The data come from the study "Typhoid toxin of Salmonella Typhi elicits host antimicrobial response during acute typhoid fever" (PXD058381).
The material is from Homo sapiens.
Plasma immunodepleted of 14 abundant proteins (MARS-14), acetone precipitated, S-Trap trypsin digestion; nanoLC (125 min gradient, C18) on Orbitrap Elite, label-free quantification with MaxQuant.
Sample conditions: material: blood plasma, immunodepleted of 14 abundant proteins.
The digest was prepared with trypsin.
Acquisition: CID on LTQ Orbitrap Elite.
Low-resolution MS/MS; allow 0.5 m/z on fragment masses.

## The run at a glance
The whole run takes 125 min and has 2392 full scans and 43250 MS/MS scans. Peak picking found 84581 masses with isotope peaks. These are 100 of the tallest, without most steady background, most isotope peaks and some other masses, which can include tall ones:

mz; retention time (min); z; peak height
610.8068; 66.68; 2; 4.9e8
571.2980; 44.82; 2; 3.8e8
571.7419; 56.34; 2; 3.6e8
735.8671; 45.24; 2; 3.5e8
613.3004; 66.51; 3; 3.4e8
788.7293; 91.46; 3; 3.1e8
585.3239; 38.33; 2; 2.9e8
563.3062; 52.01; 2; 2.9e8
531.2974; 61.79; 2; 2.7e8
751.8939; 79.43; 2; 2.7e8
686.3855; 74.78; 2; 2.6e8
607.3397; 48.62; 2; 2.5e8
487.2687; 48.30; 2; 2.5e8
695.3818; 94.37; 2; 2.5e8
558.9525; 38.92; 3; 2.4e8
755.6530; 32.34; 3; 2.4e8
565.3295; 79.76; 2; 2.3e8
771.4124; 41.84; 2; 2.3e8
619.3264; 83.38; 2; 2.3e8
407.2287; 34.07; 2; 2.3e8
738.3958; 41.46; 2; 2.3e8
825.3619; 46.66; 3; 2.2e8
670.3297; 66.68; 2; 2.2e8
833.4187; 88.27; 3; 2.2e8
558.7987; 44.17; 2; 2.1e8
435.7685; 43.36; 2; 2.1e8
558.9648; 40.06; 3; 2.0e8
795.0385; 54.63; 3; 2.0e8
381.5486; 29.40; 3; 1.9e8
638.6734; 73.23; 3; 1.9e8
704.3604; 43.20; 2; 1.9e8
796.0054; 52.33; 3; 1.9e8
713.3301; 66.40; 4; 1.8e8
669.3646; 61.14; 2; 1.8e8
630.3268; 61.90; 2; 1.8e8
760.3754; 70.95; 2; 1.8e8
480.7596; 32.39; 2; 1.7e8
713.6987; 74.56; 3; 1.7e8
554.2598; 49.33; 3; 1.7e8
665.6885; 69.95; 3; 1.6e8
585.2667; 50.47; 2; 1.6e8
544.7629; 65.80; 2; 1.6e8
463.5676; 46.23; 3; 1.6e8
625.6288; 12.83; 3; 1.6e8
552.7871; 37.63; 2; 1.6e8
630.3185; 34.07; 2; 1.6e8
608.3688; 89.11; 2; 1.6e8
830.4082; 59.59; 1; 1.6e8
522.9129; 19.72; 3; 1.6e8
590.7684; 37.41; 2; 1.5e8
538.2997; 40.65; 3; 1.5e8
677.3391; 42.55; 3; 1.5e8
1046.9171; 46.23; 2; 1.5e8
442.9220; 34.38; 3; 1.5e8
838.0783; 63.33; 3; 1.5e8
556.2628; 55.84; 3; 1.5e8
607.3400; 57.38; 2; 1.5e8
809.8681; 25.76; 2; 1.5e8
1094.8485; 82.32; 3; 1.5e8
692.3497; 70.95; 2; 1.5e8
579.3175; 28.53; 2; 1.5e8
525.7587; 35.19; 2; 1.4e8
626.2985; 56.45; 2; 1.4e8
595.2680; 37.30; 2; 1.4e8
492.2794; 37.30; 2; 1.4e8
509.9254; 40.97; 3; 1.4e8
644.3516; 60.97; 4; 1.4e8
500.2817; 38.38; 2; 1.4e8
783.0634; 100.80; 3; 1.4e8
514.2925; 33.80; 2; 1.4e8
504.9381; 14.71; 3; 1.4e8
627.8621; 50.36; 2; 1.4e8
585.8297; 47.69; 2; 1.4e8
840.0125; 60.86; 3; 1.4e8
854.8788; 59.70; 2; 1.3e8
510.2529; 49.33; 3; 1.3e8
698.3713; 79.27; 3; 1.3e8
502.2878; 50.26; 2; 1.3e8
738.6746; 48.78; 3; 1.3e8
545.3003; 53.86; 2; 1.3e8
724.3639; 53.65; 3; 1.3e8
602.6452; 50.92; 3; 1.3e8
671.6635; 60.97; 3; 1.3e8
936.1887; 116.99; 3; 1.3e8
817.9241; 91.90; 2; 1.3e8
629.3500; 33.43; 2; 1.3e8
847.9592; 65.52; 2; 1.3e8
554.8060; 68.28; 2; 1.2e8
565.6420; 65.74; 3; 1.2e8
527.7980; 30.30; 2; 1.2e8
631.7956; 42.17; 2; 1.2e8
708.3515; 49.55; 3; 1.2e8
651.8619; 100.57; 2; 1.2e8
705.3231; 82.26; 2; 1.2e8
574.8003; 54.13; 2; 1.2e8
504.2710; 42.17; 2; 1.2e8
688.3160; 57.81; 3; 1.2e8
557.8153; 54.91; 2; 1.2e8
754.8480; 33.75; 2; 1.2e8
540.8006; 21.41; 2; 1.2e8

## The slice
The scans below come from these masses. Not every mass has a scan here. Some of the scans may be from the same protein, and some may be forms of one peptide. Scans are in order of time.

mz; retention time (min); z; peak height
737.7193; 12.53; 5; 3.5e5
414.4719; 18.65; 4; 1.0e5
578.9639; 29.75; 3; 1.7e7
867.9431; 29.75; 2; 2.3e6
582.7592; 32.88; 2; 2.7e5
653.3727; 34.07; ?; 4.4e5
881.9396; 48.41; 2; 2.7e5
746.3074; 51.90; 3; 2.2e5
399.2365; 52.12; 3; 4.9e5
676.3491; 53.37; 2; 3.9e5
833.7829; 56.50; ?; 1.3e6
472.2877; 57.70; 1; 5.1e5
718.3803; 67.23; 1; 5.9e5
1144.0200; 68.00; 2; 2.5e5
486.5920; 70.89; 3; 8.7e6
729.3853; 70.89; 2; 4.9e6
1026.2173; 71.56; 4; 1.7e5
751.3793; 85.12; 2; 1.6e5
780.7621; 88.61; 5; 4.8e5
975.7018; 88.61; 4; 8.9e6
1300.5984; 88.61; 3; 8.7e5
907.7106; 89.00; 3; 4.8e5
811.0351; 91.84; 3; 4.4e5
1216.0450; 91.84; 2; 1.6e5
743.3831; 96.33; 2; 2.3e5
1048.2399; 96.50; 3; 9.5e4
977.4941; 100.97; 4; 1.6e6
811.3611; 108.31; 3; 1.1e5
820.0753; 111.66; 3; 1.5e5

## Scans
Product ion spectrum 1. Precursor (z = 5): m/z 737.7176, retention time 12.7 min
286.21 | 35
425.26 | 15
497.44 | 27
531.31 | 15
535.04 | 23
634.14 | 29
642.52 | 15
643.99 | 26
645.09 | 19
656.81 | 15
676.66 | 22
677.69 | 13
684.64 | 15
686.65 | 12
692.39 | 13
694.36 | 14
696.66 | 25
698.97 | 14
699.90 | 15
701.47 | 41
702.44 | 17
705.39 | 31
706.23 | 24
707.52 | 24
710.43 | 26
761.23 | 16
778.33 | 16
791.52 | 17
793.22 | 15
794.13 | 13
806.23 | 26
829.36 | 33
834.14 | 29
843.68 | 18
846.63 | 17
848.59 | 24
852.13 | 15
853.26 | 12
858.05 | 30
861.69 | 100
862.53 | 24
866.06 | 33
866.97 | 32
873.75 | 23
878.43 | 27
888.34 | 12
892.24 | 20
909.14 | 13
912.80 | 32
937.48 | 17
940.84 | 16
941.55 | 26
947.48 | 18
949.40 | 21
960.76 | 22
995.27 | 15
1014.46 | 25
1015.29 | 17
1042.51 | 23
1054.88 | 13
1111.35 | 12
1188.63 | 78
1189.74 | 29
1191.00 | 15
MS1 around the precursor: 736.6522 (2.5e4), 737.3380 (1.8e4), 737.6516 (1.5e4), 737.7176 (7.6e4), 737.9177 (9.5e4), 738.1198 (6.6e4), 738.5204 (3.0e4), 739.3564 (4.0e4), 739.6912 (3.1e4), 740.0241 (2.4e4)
Putative peptide: SHQSSYGQHGSGSSQSSGYGQHGSSSGQTFGFGQHR picked at isotope +1 (tentative) or SHQSSYGQHGSGSSQSSGYGQHGSSSGQ[+0.9840]TFGFGQHR (speculative) or SHQSSYGQHGSGSSQSSGYGQ[+0.9840]HGSSSGQTFGFGQHR (speculative)
Protein: Filaggrin-2 (FLG2, Q5D862), a common contaminant, if the peptide is right
Peak annotations, assuming the first: 1188.63 -> b24 2+ | 701.47 -> y6 | 912.80 -> b28 3+ | 497.44 -> y4 | 848.59 -> y7 | 949.40 -> y8 | 702.44 -> y6 isotope | 937.48 -> y28 3+ | 694.36 -> b14 2+

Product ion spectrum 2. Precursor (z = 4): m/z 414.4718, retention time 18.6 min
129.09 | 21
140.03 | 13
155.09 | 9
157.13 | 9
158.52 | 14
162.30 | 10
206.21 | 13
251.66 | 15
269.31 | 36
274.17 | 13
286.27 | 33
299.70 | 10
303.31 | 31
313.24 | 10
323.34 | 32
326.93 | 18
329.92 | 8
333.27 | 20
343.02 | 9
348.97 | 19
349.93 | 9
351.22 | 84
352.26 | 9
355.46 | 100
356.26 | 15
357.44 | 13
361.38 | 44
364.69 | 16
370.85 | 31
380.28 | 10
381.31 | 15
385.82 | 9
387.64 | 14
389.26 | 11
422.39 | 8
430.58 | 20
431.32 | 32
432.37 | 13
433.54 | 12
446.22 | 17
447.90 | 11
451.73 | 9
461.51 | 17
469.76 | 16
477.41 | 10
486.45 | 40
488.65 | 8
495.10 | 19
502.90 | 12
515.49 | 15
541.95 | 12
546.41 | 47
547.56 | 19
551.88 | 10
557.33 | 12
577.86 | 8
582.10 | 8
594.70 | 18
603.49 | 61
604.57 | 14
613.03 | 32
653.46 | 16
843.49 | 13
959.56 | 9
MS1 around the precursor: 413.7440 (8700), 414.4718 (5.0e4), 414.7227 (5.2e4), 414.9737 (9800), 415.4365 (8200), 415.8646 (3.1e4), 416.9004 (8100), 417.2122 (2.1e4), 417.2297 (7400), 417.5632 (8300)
Putative peptide: [+27.9949]-KGHVSFKPSLDQQR (fair)
Protein: Inter-alpha-trypsin inhibitor heavy chain H3 (ITIH3, Q06033), if the peptide is right
Peak annotations: 351.22 -> b3 | 603.49 -> y10 2+ | 546.41 -> y4 | 486.45 -> y8 2+ | 269.31 -> b5 2+ | 323.34 -> a3 | 613.03 -> b11 2+ | 431.32 -> y3 | 370.85 -> b10 3+ | 303.31 -> y2 | 333.27 -> b3-H2O or b9 3+ | 547.56 -> y4 isotope | 843.49 -> y7 | 157.13 -> b1 or y1-H2O | 352.26 -> b3 isotope | 343.02 -> b6 2+ | 422.39 -> y7 2+ or a4

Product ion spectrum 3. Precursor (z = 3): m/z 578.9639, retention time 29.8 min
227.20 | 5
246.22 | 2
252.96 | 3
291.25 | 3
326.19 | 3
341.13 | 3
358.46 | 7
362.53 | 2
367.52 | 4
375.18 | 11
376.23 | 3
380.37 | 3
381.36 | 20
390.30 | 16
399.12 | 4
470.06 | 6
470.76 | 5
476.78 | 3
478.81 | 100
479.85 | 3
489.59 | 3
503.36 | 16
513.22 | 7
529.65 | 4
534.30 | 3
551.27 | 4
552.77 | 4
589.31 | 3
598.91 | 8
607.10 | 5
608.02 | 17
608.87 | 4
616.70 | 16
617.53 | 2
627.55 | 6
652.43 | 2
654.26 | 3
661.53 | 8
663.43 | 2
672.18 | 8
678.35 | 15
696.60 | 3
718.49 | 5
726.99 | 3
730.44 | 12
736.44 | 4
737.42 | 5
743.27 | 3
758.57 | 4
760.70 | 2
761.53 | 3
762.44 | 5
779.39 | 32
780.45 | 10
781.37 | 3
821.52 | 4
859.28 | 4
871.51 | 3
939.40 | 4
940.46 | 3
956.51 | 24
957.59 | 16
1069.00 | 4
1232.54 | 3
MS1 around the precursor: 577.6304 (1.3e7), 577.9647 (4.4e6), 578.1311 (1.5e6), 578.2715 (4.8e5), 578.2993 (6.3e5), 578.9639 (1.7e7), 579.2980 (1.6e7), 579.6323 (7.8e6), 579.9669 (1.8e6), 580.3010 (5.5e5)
Putative peptide: EHLVQATPENLQEAR (firm)
Protein: Inter-alpha-trypsin inhibitor heavy chain H3 (ITIH3, Q06033)
Peak annotations: 478.81 -> y8 2+ | 779.39 -> b7 | 956.51 -> y8 | 381.36 -> b7-H2O 2+ | 608.02 -> b11-H2O 2+ | 390.30 -> b7 2+ | 503.36 -> y4 or b9 2+ | 957.59 -> y8 isotope | 616.70 -> b11 2+ | 678.35 -> b6 or y12 2+ | 730.44 -> y6 | 375.18 -> y3 | 780.45 -> b7 isotope | 376.23 -> y3 isotope | 589.31 -> b5-H2O | 1232.54 -> b11 | 380.37 -> b3 | 246.22 -> y2

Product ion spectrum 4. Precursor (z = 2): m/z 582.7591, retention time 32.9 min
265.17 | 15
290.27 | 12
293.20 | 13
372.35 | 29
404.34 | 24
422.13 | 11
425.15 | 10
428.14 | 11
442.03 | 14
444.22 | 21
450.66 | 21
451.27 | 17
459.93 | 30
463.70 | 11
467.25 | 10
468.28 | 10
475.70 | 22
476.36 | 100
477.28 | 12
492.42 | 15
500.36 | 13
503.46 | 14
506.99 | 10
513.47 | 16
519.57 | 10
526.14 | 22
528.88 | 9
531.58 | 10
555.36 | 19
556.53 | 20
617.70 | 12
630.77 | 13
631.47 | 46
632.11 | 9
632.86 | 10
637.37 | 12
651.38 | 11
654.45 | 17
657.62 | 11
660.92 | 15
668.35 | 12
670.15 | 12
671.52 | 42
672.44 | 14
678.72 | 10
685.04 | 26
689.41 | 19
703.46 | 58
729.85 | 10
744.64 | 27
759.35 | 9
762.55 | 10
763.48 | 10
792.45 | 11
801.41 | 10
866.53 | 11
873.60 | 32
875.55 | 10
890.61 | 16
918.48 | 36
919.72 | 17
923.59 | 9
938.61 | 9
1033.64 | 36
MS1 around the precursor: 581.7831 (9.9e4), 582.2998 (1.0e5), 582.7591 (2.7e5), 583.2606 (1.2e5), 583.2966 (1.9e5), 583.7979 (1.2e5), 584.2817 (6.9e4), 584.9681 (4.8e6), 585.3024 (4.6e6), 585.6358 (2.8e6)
Putative peptide: MDSQQVWDR (good)
Protein: A disintegrin and metalloproteinase with thrombospondin motifs 13 (ADAMTS13, Q76LX8)
Peak annotations: 476.36 -> y3 | 703.46 -> y5 | 918.48 -> y7 | 1033.64 -> y8 | 459.93 -> y7 2+ | 444.22 -> b4-H2O | 689.41 -> b6 | 290.27 -> y2 | 477.28 -> y3 isotope | 875.55 -> b7

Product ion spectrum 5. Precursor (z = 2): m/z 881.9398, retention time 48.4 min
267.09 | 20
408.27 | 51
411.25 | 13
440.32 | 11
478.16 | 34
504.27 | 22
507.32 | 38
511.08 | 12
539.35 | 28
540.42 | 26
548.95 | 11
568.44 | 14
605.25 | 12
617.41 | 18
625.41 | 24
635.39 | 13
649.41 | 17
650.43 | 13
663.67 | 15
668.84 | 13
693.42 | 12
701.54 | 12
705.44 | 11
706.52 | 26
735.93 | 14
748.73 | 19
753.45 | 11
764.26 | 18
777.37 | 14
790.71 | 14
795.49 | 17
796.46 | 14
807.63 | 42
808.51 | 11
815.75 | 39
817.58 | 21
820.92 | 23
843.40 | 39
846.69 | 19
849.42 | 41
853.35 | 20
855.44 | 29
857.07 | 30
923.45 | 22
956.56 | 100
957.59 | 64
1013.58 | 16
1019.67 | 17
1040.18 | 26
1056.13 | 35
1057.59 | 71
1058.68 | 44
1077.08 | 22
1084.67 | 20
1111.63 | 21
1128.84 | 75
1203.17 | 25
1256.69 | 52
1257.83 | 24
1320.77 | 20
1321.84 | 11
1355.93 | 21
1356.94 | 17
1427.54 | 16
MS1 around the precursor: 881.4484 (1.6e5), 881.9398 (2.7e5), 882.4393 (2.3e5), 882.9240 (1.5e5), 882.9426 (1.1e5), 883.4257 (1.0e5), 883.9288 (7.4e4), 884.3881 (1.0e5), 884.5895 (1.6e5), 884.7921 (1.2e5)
Putative peptide: no confident match

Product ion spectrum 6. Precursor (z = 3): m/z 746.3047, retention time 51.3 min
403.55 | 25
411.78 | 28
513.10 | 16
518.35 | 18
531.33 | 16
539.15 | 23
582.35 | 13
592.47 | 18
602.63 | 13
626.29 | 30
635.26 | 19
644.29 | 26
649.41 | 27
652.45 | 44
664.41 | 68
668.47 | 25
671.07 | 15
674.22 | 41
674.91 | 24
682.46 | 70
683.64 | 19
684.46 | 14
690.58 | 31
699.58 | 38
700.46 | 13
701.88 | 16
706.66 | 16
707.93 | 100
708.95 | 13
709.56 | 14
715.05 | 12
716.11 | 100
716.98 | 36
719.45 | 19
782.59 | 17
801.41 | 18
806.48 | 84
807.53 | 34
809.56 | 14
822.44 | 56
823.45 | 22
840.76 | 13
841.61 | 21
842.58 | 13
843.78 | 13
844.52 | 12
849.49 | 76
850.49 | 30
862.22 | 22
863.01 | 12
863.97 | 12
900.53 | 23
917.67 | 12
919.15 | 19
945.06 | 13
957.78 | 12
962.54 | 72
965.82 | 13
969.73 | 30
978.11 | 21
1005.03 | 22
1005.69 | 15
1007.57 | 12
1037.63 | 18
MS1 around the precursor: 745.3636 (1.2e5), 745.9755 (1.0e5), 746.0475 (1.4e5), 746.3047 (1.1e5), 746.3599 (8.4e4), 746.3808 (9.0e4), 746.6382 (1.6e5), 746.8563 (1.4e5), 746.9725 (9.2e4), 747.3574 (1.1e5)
Putative peptide: YNDEGGGEQDTEAYDM[+15.9949]SALR (good)
Protein: Cadherin-22 (CDH22, Q9UJ99)
Peak annotations: 644.29 -> y11 2+ | 801.41 -> y14 2+ | 1037.63 -> y19 2+

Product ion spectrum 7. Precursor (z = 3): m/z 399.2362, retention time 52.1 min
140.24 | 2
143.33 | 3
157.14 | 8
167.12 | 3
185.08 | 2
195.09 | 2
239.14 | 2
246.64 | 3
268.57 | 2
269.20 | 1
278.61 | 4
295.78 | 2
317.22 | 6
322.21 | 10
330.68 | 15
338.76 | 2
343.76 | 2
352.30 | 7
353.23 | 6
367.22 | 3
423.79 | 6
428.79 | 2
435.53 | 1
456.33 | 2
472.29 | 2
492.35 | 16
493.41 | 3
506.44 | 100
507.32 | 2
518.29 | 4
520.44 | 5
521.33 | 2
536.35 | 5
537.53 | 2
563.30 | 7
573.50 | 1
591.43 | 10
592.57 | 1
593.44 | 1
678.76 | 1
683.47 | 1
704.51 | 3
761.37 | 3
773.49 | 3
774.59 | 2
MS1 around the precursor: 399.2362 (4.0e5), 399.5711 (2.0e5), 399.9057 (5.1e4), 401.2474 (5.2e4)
Putative peptide: ALLHKPEM[+15.9949]IK (fair)
Protein: Centrosomal protein of 192 kDa (CEP192, Q8TEP8), if the peptide is right
Peak annotations: 506.44 -> y8 2+ | 330.68 -> b6 2+ | 157.14 -> a2 | 563.30 -> b5 | 317.22 -> y5 2+ | 536.35 -> y4 | 518.29 -> y4-H2O | 167.12 -> b2-H2O | 761.37 -> y6 | 185.08 -> b2 | 268.57 -> y4 2+ | 537.53 -> y4 isotope

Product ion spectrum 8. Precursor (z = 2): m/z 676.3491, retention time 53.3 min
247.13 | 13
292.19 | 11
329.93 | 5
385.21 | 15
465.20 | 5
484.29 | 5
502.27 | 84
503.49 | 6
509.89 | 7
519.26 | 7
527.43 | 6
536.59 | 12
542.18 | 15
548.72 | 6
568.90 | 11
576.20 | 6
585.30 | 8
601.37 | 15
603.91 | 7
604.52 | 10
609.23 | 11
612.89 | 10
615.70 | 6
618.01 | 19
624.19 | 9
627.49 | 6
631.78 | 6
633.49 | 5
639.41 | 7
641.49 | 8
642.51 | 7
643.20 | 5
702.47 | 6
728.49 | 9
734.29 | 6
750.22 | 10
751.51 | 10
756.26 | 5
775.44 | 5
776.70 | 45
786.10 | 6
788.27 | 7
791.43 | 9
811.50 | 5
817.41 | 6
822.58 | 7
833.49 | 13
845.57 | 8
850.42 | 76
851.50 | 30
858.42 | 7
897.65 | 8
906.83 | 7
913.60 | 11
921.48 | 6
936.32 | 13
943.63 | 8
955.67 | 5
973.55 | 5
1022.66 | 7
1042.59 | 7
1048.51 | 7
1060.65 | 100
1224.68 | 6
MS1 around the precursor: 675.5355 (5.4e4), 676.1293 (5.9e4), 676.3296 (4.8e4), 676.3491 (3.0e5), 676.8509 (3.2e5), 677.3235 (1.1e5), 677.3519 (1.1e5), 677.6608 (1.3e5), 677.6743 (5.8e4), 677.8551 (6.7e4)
Putative peptide: YKPFSQVPTGEV (firm)
Protein: Complement factor H-related protein 1 (CFHR1, Q03591) (or a close relative)
Peak annotations: 1060.65 -> y10 | 502.27 -> y5 | 850.42 -> b7 | 851.50 -> b7 isotope | 618.01 -> b11 2+ | 601.37 -> y6 | 247.13 -> y2 | 833.49 -> b7-NH3 | 292.19 -> b2 | 751.51 -> b6 | 1042.59 -> y10-H2O | 1048.51 -> b9 | 822.58 -> a7 | 519.26 -> b4-NH3 | 734.29 -> b6-NH3 | 484.29 -> y5-H2O

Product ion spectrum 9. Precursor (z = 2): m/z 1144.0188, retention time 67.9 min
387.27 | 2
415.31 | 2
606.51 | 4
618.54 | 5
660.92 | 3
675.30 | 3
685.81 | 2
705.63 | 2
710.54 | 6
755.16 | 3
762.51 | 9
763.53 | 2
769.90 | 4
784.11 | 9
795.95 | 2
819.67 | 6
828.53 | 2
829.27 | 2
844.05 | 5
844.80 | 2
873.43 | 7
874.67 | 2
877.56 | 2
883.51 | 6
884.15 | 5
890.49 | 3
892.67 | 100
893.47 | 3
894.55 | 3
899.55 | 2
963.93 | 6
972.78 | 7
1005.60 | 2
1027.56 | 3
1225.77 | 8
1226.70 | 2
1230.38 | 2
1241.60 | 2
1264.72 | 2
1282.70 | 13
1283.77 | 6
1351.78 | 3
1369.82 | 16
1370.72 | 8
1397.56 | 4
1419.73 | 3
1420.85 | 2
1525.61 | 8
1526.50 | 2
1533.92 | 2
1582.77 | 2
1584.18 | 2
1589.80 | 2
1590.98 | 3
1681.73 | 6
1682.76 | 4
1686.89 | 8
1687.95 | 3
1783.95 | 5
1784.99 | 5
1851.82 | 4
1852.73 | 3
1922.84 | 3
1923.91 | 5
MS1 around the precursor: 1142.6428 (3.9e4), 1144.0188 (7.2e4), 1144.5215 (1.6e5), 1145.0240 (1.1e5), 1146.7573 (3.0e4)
Putative peptide: no peptide assigned

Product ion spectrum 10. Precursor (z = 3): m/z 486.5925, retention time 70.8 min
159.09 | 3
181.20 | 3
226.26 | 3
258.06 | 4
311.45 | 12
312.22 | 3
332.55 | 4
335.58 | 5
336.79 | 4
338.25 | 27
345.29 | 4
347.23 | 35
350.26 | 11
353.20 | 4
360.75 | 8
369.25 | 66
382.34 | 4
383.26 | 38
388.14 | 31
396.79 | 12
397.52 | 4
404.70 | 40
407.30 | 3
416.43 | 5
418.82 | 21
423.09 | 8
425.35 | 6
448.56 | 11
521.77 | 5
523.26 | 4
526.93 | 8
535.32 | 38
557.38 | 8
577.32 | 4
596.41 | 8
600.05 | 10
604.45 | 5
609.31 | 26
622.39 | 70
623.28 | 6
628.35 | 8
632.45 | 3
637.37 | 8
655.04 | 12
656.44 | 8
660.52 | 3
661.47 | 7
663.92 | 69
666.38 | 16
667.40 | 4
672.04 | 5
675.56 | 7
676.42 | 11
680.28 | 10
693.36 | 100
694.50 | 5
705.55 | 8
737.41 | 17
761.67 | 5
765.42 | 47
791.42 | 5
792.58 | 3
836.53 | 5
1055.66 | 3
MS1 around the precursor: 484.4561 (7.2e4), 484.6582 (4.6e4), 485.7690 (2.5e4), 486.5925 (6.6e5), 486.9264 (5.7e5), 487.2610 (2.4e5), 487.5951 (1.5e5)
Putative peptide: MKYWGVASFLQK (firm)
Protein: Retinol-binding protein 4 (RBP4, P02753)
Peak annotations: 693.36 -> y6 | 622.39 -> y5 | 663.92 -> y11 2+ | 765.42 -> b6 | 535.32 -> y4 | 383.26 -> b6 2+ | 347.23 -> y6 2+ | 388.14 -> y3 | 338.25 -> y6-H2O 2+ | 609.31 -> b4 | 418.82 -> b7 2+ | 737.41 -> a6 | 666.38 -> b5 | 396.79 -> y7 2+ | 655.04 -> y11-H2O 2+ | 676.42 -> y6-NH3 | 600.05 -> y10 2+ | 526.93 -> b9-H2O 2+ | 423.09 -> b3 | 656.44 -> b11 2+ | 425.35 -> y8 2+ | 623.28 -> y5 isotope | 694.50 -> y6 isotope | 604.45 -> y5-H2O | 836.53 -> b7 | 667.40 -> b5 isotope | 159.09 -> imm W

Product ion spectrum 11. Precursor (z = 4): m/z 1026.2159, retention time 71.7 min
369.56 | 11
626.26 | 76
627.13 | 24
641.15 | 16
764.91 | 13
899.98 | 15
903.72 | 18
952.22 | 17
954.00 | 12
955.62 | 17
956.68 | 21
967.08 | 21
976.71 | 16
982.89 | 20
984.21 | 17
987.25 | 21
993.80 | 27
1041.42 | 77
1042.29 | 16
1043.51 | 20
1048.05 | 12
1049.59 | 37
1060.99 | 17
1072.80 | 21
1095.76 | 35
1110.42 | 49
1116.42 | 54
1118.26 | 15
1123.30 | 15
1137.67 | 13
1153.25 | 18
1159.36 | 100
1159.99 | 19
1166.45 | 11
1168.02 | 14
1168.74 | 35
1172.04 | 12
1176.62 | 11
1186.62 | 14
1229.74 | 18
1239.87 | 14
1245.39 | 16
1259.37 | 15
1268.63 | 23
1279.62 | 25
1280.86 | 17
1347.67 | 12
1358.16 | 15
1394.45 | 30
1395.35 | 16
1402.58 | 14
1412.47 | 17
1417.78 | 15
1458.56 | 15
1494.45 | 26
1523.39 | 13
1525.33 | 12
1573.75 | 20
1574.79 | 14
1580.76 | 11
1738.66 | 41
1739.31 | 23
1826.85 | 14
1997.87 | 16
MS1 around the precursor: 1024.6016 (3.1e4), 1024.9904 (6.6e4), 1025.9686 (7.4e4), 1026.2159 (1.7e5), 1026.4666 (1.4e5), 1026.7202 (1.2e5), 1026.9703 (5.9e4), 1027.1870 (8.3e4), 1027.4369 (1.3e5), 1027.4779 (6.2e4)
Putative peptide: AHGEDDGEEILLDTQC[+57.0215]QGLPRPEPQ[+0.9840]EAC[+57.0215]SLEPC[+57.0215]PPR (tentative) or AHGEDDGEEILLDTQC[+57.0215]QGLPRPEPQEAC[+57.0215]SLEPC[+57.0215]PPR picked at isotope +1 (speculative) or AHGEDDGEEILLDTQC[+57.0215]Q[+0.9840]GLPRPEPQEAC[+57.0215]SLEPC[+57.0215]PPR (speculative) or AHGEDDGEEILLDTQ[+0.9840]C[+57.0215]QGLPRPEPQEAC[+57.0215]SLEPC[+57.0215]PPR (speculative)
Protein: A disintegrin and metalloproteinase with thrombospondin motifs 13 (ADAMTS13, Q76LX8), if the peptide is right
Peak annotations, assuming the first: 1041.42 -> b19 2+ | 626.26 -> y5 | 1116.42 -> b30 3+ | 1738.66 -> b31 2+ | 1095.76 -> y19 2+ | 1394.45 -> b13 or b25 2+ | 1494.45 -> b27 2+ | 1279.62 -> b12 | 627.13 -> y5 isotope | 956.68 -> b17 2+ | 1159.99 -> y20 2+ or y30 3+ | 903.72 -> y23 3+ | 1412.47 -> y24 2+ | 955.62 -> y8 | 1245.39 -> b33 3+ | 1458.56 -> b26 2+ | 1168.02 -> b21 2+ | 1186.62 -> y10 | 1525.33 -> y26 2+ | 1166.45 -> b11

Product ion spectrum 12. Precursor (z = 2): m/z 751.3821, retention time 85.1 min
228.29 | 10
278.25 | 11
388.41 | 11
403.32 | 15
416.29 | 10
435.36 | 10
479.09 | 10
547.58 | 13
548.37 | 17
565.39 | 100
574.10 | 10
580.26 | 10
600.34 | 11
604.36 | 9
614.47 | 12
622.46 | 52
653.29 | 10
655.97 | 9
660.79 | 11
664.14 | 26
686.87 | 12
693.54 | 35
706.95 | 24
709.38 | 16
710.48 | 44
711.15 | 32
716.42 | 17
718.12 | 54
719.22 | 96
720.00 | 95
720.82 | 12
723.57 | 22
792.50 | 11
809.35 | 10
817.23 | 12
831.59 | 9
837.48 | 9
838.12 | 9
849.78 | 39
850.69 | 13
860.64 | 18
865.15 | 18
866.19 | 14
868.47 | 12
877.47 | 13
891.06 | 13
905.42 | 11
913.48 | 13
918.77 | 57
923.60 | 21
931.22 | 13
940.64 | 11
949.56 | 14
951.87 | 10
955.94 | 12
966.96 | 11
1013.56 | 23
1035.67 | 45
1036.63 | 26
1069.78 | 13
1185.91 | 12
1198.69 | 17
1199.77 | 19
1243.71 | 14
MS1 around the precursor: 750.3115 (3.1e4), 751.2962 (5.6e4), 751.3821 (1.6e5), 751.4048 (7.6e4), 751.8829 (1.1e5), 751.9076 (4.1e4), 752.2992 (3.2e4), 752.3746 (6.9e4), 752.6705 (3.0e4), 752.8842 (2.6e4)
Against scan 10, this peptide measures about 43.99 Da heavier. Shared peaks include that scan's y3, y5, y6 and y11 2+. Moved by the same mass: scan 10's b4 to 653.29, b5 to 710.48, b6 to 809.35.
Putative peptide: [+27.9949]-M[+15.9949]KYWGVASFLQK (good)
Protein: Retinol-binding protein 4 (RBP4, P02753)
Peak annotations: 622.46 -> y5 | 1035.67 -> y9 | 710.48 -> b5 | 849.78 -> y8 | 693.54 -> y6 | 1036.63 -> y9 isotope | 664.14 -> y11 2+ | 1198.69 -> y10 | 949.56 -> b8-H2O | 850.69 -> y8 isotope | 388.41 -> y3 | 792.50 -> y7 | 653.29 -> b4 | 809.35 -> b6 | 831.59 -> y8-H2O

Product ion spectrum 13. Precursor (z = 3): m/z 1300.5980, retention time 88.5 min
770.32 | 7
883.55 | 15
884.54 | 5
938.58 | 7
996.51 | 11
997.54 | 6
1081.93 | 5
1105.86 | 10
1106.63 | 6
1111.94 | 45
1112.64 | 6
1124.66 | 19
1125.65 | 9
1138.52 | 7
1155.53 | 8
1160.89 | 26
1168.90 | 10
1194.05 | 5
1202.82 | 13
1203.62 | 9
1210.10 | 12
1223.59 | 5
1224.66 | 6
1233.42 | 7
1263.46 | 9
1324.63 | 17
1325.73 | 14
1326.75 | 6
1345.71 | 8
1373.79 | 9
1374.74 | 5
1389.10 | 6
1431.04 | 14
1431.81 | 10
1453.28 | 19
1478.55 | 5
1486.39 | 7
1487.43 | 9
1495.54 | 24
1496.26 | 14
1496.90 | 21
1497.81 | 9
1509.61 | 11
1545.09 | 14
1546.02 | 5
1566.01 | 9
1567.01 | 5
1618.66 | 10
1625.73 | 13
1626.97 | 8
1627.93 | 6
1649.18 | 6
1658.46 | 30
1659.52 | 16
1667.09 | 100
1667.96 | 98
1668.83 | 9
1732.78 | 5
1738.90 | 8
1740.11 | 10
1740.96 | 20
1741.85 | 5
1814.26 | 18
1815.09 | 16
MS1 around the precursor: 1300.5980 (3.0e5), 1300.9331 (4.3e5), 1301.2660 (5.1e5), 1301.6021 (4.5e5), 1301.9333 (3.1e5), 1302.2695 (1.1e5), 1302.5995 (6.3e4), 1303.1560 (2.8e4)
Putative peptide: LC[+57.0215]FFPFVENGHSESSGQTHLEGDTVQIIC[+57.0215]NTGYR (firm)
Protein: Complement factor H-related protein 1 (CFHR1, Q03591) (or a close relative)
Peak annotations: 1667.09 -> y30 2+ | 1111.94 -> y30 3+ | 1160.89 -> y31 3+ | 1495.54 -> y27 2+ | 1496.90 -> y13 | 1124.66 -> y9 | 1814.26 -> y32 2+ | 1324.63 -> y11 | 883.55 -> y7 | 1545.09 -> y28 2+ | 1325.73 -> y11 isotope | 1431.04 -> y26 2+ | 1625.73 -> y14 | 1202.82 -> b21 2+ | 996.51 -> y8 | 1509.61 -> b27 2+ | 1618.66 -> y29 2+ | 1168.90 -> y21 2+ | 1497.81 -> y13 isotope | 1566.01 -> b28 2+ | 1373.79 -> y25 2+ | 1125.65 -> y9 isotope | 770.32 -> y6 | 1486.39 -> y27-H2O 2+ | 938.58 -> y16 2+ | 1233.42 -> y22 2+ | 997.54 -> y8 isotope | 884.54 -> y7 isotope | 1223.59 -> y10

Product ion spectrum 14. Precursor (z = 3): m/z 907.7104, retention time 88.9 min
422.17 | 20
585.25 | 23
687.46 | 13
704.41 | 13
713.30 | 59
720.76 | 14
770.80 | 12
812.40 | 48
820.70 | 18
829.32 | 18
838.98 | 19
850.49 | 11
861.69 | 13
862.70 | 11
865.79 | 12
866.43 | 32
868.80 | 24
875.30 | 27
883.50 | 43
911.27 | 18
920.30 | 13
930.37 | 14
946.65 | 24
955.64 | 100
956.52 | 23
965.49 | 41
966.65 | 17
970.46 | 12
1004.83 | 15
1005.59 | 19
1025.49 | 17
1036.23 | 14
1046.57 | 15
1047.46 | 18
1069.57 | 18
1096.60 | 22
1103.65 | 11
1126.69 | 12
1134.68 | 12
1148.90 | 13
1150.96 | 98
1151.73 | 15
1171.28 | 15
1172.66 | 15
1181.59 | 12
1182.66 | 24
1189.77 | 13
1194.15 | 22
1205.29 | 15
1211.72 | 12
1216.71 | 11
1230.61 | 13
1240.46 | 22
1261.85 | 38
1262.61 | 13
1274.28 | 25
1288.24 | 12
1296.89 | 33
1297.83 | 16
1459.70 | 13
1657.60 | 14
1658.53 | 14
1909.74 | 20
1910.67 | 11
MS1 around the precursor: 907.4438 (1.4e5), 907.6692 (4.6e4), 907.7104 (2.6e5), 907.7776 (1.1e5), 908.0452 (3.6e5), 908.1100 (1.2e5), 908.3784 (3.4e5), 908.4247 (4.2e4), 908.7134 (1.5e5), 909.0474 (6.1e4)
Putative peptide: [+27.9949]-GNDDHWIVDTDYDTYAVQYSC[+57.0215]R (tentative)
Protein: Retinol-binding protein 4 (RBP4, P02753), if the peptide is right
Peak annotations: 955.64 -> b16 2+ | 1150.96 -> b19 2+ | 713.30 -> y5 | 812.40 -> y6 | 883.50 -> y7 | 965.49 -> b8 | 1261.85 -> y20 2+ | 866.43 -> b7 | 1274.28 -> b21 2+ | 585.25 -> y4 | 1194.15 -> b20 2+ | 422.17 -> y3 | 1909.74 -> b16 | 829.32 -> b14-H2O 2+ | 966.65 -> b8 isotope | 1004.83 -> b17 2+ | 1046.57 -> y8 | 1459.70 -> b12 | 1262.61 -> y10 | 704.41 -> y11-H2O 2+ | 1181.59 -> b10 | 770.80 -> y12 2+ | 1910.67 -> b16 isotope

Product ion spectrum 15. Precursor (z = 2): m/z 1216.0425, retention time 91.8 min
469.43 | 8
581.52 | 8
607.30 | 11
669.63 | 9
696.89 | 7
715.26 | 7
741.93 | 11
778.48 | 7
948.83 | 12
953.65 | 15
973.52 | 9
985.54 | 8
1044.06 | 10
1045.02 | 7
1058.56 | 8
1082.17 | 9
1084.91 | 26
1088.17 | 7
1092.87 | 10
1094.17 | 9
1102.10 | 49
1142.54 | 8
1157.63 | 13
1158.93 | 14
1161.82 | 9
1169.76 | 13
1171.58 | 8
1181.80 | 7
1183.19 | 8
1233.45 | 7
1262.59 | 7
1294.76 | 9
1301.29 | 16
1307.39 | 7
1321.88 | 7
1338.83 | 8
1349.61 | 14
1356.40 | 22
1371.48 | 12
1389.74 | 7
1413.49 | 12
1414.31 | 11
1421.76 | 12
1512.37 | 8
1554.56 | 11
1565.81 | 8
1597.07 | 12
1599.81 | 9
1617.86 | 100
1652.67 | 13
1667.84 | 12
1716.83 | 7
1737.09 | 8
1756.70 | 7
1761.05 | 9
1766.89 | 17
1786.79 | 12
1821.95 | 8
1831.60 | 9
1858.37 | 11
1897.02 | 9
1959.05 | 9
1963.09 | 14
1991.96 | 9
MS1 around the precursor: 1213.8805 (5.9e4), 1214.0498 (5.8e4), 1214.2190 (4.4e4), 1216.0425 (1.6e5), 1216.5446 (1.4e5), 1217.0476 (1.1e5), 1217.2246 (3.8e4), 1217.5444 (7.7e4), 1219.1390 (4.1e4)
Putative peptide: NGQWNDVPC[+57.0215]STSHLAVC[+57.0215]EFPI (firm)
Protein: Mannose-binding protein C (MBL2, P11226)
Peak annotations: 1617.86 -> y14 | 1102.10 -> b19 2+ | 1766.89 -> b16 | 1667.84 -> b15 | 1597.07 -> b14 | 948.83 -> y8 | 973.52 -> y17 2+ | 469.43 -> b4-NH3 | 1716.83 -> y15 | 715.26 -> b6

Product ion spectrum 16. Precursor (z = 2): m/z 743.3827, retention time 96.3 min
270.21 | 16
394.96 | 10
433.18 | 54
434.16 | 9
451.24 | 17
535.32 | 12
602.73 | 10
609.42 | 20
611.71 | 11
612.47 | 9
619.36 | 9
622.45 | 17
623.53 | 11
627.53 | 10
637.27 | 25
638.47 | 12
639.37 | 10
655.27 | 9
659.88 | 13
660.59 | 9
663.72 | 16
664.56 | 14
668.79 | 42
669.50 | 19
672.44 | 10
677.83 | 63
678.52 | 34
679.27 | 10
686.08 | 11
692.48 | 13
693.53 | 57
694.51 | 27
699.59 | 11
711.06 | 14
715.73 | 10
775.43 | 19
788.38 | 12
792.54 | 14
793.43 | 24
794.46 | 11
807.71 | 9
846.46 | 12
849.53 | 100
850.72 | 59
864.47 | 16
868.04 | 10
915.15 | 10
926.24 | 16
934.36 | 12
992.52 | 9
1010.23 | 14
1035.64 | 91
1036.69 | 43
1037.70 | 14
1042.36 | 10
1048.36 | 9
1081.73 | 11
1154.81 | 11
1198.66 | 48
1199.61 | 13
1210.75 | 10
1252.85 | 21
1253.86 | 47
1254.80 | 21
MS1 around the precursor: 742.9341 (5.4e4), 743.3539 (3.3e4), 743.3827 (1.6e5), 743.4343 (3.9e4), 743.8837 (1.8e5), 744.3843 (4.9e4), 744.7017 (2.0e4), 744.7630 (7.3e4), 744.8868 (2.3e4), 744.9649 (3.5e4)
Putative peptide: MK[+27.9949]YWGVASFLQK (tentative) or [+27.9949]-MKYWGVASFLQK (speculative)
Protein: Retinol-binding protein 4 (RBP4, P02753)
Peak annotations, assuming the first: 849.53 -> y8 | 1035.64 -> y9 | 677.83 -> y11 2+ | 850.72 -> y8 isotope | 693.53 -> y6 | 433.18 -> b3-H2O or b7 2+ | 1198.66 -> y10 | 1036.69 -> y9 isotope | 694.51 -> y6 isotope | 637.27 -> b4 | 793.43 -> b6 | 609.42 -> a4 | 775.43 -> b6-H2O | 451.24 -> b3 | 622.45 -> y5 | 270.21 -> b2-H2O | 864.47 -> b7 | 792.54 -> y7 | 1199.61 -> y10 isotope | 846.46 -> b7-H2O | 535.32 -> y4 | 794.46 -> b6 isotope | 619.36 -> b4-H2O

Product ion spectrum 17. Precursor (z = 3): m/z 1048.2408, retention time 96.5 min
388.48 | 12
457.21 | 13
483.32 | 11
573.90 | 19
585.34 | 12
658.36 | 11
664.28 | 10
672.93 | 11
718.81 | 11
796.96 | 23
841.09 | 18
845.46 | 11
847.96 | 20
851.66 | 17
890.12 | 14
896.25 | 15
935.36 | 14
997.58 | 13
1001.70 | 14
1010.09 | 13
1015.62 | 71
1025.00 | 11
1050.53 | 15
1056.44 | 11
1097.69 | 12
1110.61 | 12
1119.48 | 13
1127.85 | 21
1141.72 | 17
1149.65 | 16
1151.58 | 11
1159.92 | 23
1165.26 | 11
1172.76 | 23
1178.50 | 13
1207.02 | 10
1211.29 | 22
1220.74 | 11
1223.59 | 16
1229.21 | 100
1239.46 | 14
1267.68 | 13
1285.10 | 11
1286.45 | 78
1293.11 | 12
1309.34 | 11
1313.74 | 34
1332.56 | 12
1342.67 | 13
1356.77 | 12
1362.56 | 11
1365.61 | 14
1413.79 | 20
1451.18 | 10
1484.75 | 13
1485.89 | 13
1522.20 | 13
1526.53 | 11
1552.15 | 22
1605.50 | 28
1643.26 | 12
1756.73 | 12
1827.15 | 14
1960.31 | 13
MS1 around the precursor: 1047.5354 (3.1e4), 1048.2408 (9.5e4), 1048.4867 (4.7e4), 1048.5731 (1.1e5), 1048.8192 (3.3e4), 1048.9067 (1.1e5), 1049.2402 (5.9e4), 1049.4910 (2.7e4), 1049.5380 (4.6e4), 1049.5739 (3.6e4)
Putative peptide: no confident match

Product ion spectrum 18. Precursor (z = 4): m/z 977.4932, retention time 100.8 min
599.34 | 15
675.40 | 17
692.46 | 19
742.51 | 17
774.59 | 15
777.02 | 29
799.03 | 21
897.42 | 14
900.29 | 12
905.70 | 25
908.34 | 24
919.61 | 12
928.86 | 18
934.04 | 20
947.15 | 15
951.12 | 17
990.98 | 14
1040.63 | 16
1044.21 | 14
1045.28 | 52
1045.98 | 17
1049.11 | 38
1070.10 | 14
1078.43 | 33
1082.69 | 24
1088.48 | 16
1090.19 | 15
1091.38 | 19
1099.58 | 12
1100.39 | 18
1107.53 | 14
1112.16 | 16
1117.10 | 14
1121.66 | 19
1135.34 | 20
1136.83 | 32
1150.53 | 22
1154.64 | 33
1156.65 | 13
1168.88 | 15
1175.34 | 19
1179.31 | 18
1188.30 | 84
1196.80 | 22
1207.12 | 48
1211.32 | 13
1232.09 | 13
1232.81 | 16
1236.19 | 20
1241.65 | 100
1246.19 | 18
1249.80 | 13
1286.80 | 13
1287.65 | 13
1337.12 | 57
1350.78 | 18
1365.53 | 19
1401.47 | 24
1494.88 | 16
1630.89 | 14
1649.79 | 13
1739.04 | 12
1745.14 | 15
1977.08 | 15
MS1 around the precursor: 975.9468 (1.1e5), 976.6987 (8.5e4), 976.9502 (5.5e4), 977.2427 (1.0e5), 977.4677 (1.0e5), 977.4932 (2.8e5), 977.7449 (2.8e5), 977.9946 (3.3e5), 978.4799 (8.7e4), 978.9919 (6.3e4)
Putative peptide: unidentified

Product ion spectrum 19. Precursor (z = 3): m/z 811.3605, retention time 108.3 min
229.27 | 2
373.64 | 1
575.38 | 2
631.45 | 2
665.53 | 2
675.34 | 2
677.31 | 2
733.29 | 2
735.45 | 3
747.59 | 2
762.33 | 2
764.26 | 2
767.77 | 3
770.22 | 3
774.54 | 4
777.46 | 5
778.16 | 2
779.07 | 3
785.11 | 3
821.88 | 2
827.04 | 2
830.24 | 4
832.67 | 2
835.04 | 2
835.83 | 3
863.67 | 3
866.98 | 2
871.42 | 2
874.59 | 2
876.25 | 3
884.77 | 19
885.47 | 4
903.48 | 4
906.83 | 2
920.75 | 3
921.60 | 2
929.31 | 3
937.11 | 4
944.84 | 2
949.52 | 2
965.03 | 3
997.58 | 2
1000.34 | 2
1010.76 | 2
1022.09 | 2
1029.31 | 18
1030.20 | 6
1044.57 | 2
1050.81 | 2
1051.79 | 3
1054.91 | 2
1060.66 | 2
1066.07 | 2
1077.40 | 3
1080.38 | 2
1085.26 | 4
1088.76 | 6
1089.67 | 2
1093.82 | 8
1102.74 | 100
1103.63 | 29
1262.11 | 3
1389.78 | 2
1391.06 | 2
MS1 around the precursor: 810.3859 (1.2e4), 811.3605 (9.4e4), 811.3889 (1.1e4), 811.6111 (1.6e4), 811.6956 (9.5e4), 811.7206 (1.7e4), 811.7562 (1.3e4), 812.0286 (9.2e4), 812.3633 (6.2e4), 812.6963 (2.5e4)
Putative peptide: N[+0.9840]GQWNDVPC[+57.0215]STSHLAVC[+57.0215]EFPI (tentative) or NGQWN[+0.9840]DVPC[+57.0215]STSHLAVC[+57.0215]EFPI (speculative)
Protein: Mannose-binding protein C (MBL2, P11226), if the peptide is right
Peak annotations, assuming the first: 1102.74 -> b19 2+ | 884.77 -> b16 2+ | 1029.31 -> b18 2+ | 1093.82 -> b19-H2O 2+ or b19-NH3 2+ | 229.27 -> y2 | 764.26 -> y6 | 835.04 -> b15 2+

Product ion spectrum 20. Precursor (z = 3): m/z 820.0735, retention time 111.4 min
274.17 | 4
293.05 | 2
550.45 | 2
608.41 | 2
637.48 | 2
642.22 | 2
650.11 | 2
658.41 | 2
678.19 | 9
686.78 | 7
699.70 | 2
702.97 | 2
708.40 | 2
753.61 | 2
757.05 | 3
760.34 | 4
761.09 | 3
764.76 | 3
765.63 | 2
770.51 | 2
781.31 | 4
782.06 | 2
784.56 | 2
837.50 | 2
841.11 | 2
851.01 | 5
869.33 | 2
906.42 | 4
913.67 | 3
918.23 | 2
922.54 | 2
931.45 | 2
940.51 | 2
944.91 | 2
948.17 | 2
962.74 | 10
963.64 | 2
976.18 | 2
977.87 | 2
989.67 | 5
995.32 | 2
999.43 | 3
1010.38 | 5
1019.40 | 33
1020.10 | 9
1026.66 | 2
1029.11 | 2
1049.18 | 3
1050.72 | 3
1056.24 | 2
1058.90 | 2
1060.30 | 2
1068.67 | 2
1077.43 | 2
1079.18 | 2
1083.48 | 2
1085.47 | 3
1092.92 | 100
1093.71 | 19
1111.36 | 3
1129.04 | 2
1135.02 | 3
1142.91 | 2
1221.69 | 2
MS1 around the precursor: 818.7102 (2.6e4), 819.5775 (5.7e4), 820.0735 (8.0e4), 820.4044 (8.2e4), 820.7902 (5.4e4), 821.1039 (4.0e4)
Putative peptide: KGHIYQGSEADSVFSGFLIFPSA picked at isotope +1 (good)
Protein: Complement C1q subcomponent subunit A (C1QA, P02745)
Peak annotations: 1092.92 -> b20 2+ | 1019.40 -> b19 2+ | 962.74 -> b18 2+ | 678.19 -> b13-H2O 2+ or b13-NH3 2+ | 686.78 -> b13 2+ | 274.17 -> y3 | 760.34 -> b14 2+ | 1085.47 -> y10

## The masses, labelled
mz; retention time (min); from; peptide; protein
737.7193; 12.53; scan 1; SHQSSYGQHGSGSSQSSGYGQHGSSSGQTFGFGQHR picked at isotope +1 (only a guess); FLG2, a contaminant, if the peptide is right
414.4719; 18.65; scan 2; [+27.9949]-KGHVSFKPSLDQQR (uncertain); ITIH3, if the peptide is right
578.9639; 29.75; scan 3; EHLVQATPENLQEAR; ITIH3
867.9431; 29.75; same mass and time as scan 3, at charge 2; EHLVQATPENLQEAR; ITIH3
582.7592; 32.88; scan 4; MDSQQVWDR; ADAMTS13
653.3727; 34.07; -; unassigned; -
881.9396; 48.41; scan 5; unassigned; -
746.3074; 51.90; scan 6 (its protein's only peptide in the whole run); YNDEGGGEQDTEAYDM[+15.9949]SALR; CDH22 (rests on one peptide)
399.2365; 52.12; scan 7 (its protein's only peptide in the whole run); ALLHKPEM[+15.9949]IK (uncertain); CEP192, if the peptide is right (rests on one peptide)
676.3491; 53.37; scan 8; YKPFSQVPTGEV; CFHR1 (or a close relative)
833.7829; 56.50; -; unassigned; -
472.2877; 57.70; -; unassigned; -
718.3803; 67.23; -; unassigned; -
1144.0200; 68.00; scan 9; unassigned; -
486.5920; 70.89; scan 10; MKYWGVASFLQK; RBP4
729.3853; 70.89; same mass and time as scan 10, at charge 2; MKYWGVASFLQK; RBP4
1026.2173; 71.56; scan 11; AHGEDDGEEILLDTQC[+57.0215]QGLPRPEPQ[+0.9840]EAC[+57.0215]SLEPC[+57.0215]PPR (only a guess); ADAMTS13, if the peptide is right
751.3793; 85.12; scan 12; [+27.9949]-M[+15.9949]KYWGVASFLQK; RBP4
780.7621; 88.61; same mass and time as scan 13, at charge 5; LC[+57.0215]FFPFVENGHSESSGQTHLEGDTVQIIC[+57.0215]NTGYR; CFHR1 (or a close relative)
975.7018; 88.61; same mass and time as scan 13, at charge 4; LC[+57.0215]FFPFVENGHSESSGQTHLEGDTVQIIC[+57.0215]NTGYR; CFHR1 (or a close relative)
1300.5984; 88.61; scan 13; LC[+57.0215]FFPFVENGHSESSGQTHLEGDTVQIIC[+57.0215]NTGYR; CFHR1 (or a close relative)
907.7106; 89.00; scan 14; [+27.9949]-GNDDHWIVDTDYDTYAVQYSC[+57.0215]R (uncertain); RBP4, if the peptide is right
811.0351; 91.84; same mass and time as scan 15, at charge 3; NGQWNDVPC[+57.0215]STSHLAVC[+57.0215]EFPI; MBL2
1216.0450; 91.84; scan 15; NGQWNDVPC[+57.0215]STSHLAVC[+57.0215]EFPI; MBL2
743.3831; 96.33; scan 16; MK[+27.9949]YWGVASFLQK (site uncertain); RBP4
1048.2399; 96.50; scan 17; unassigned; -
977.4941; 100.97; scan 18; unassigned; -
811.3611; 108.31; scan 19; N[+0.9840]GQWNDVPC[+57.0215]STSHLAVC[+57.0215]EFPI (only a guess); MBL2, if the peptide is right
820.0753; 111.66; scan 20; KGHIYQGSEADSVFSGFLIFPSA picked at isotope +1; C1QA

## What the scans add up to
- Scans 8 and 13: 2 peptides of Complement factor H-related protein 1 (CFHR1, Q03591). These scans cover residues 39-50 and 86-119 of its 330 residues. Each could also come from a close relative.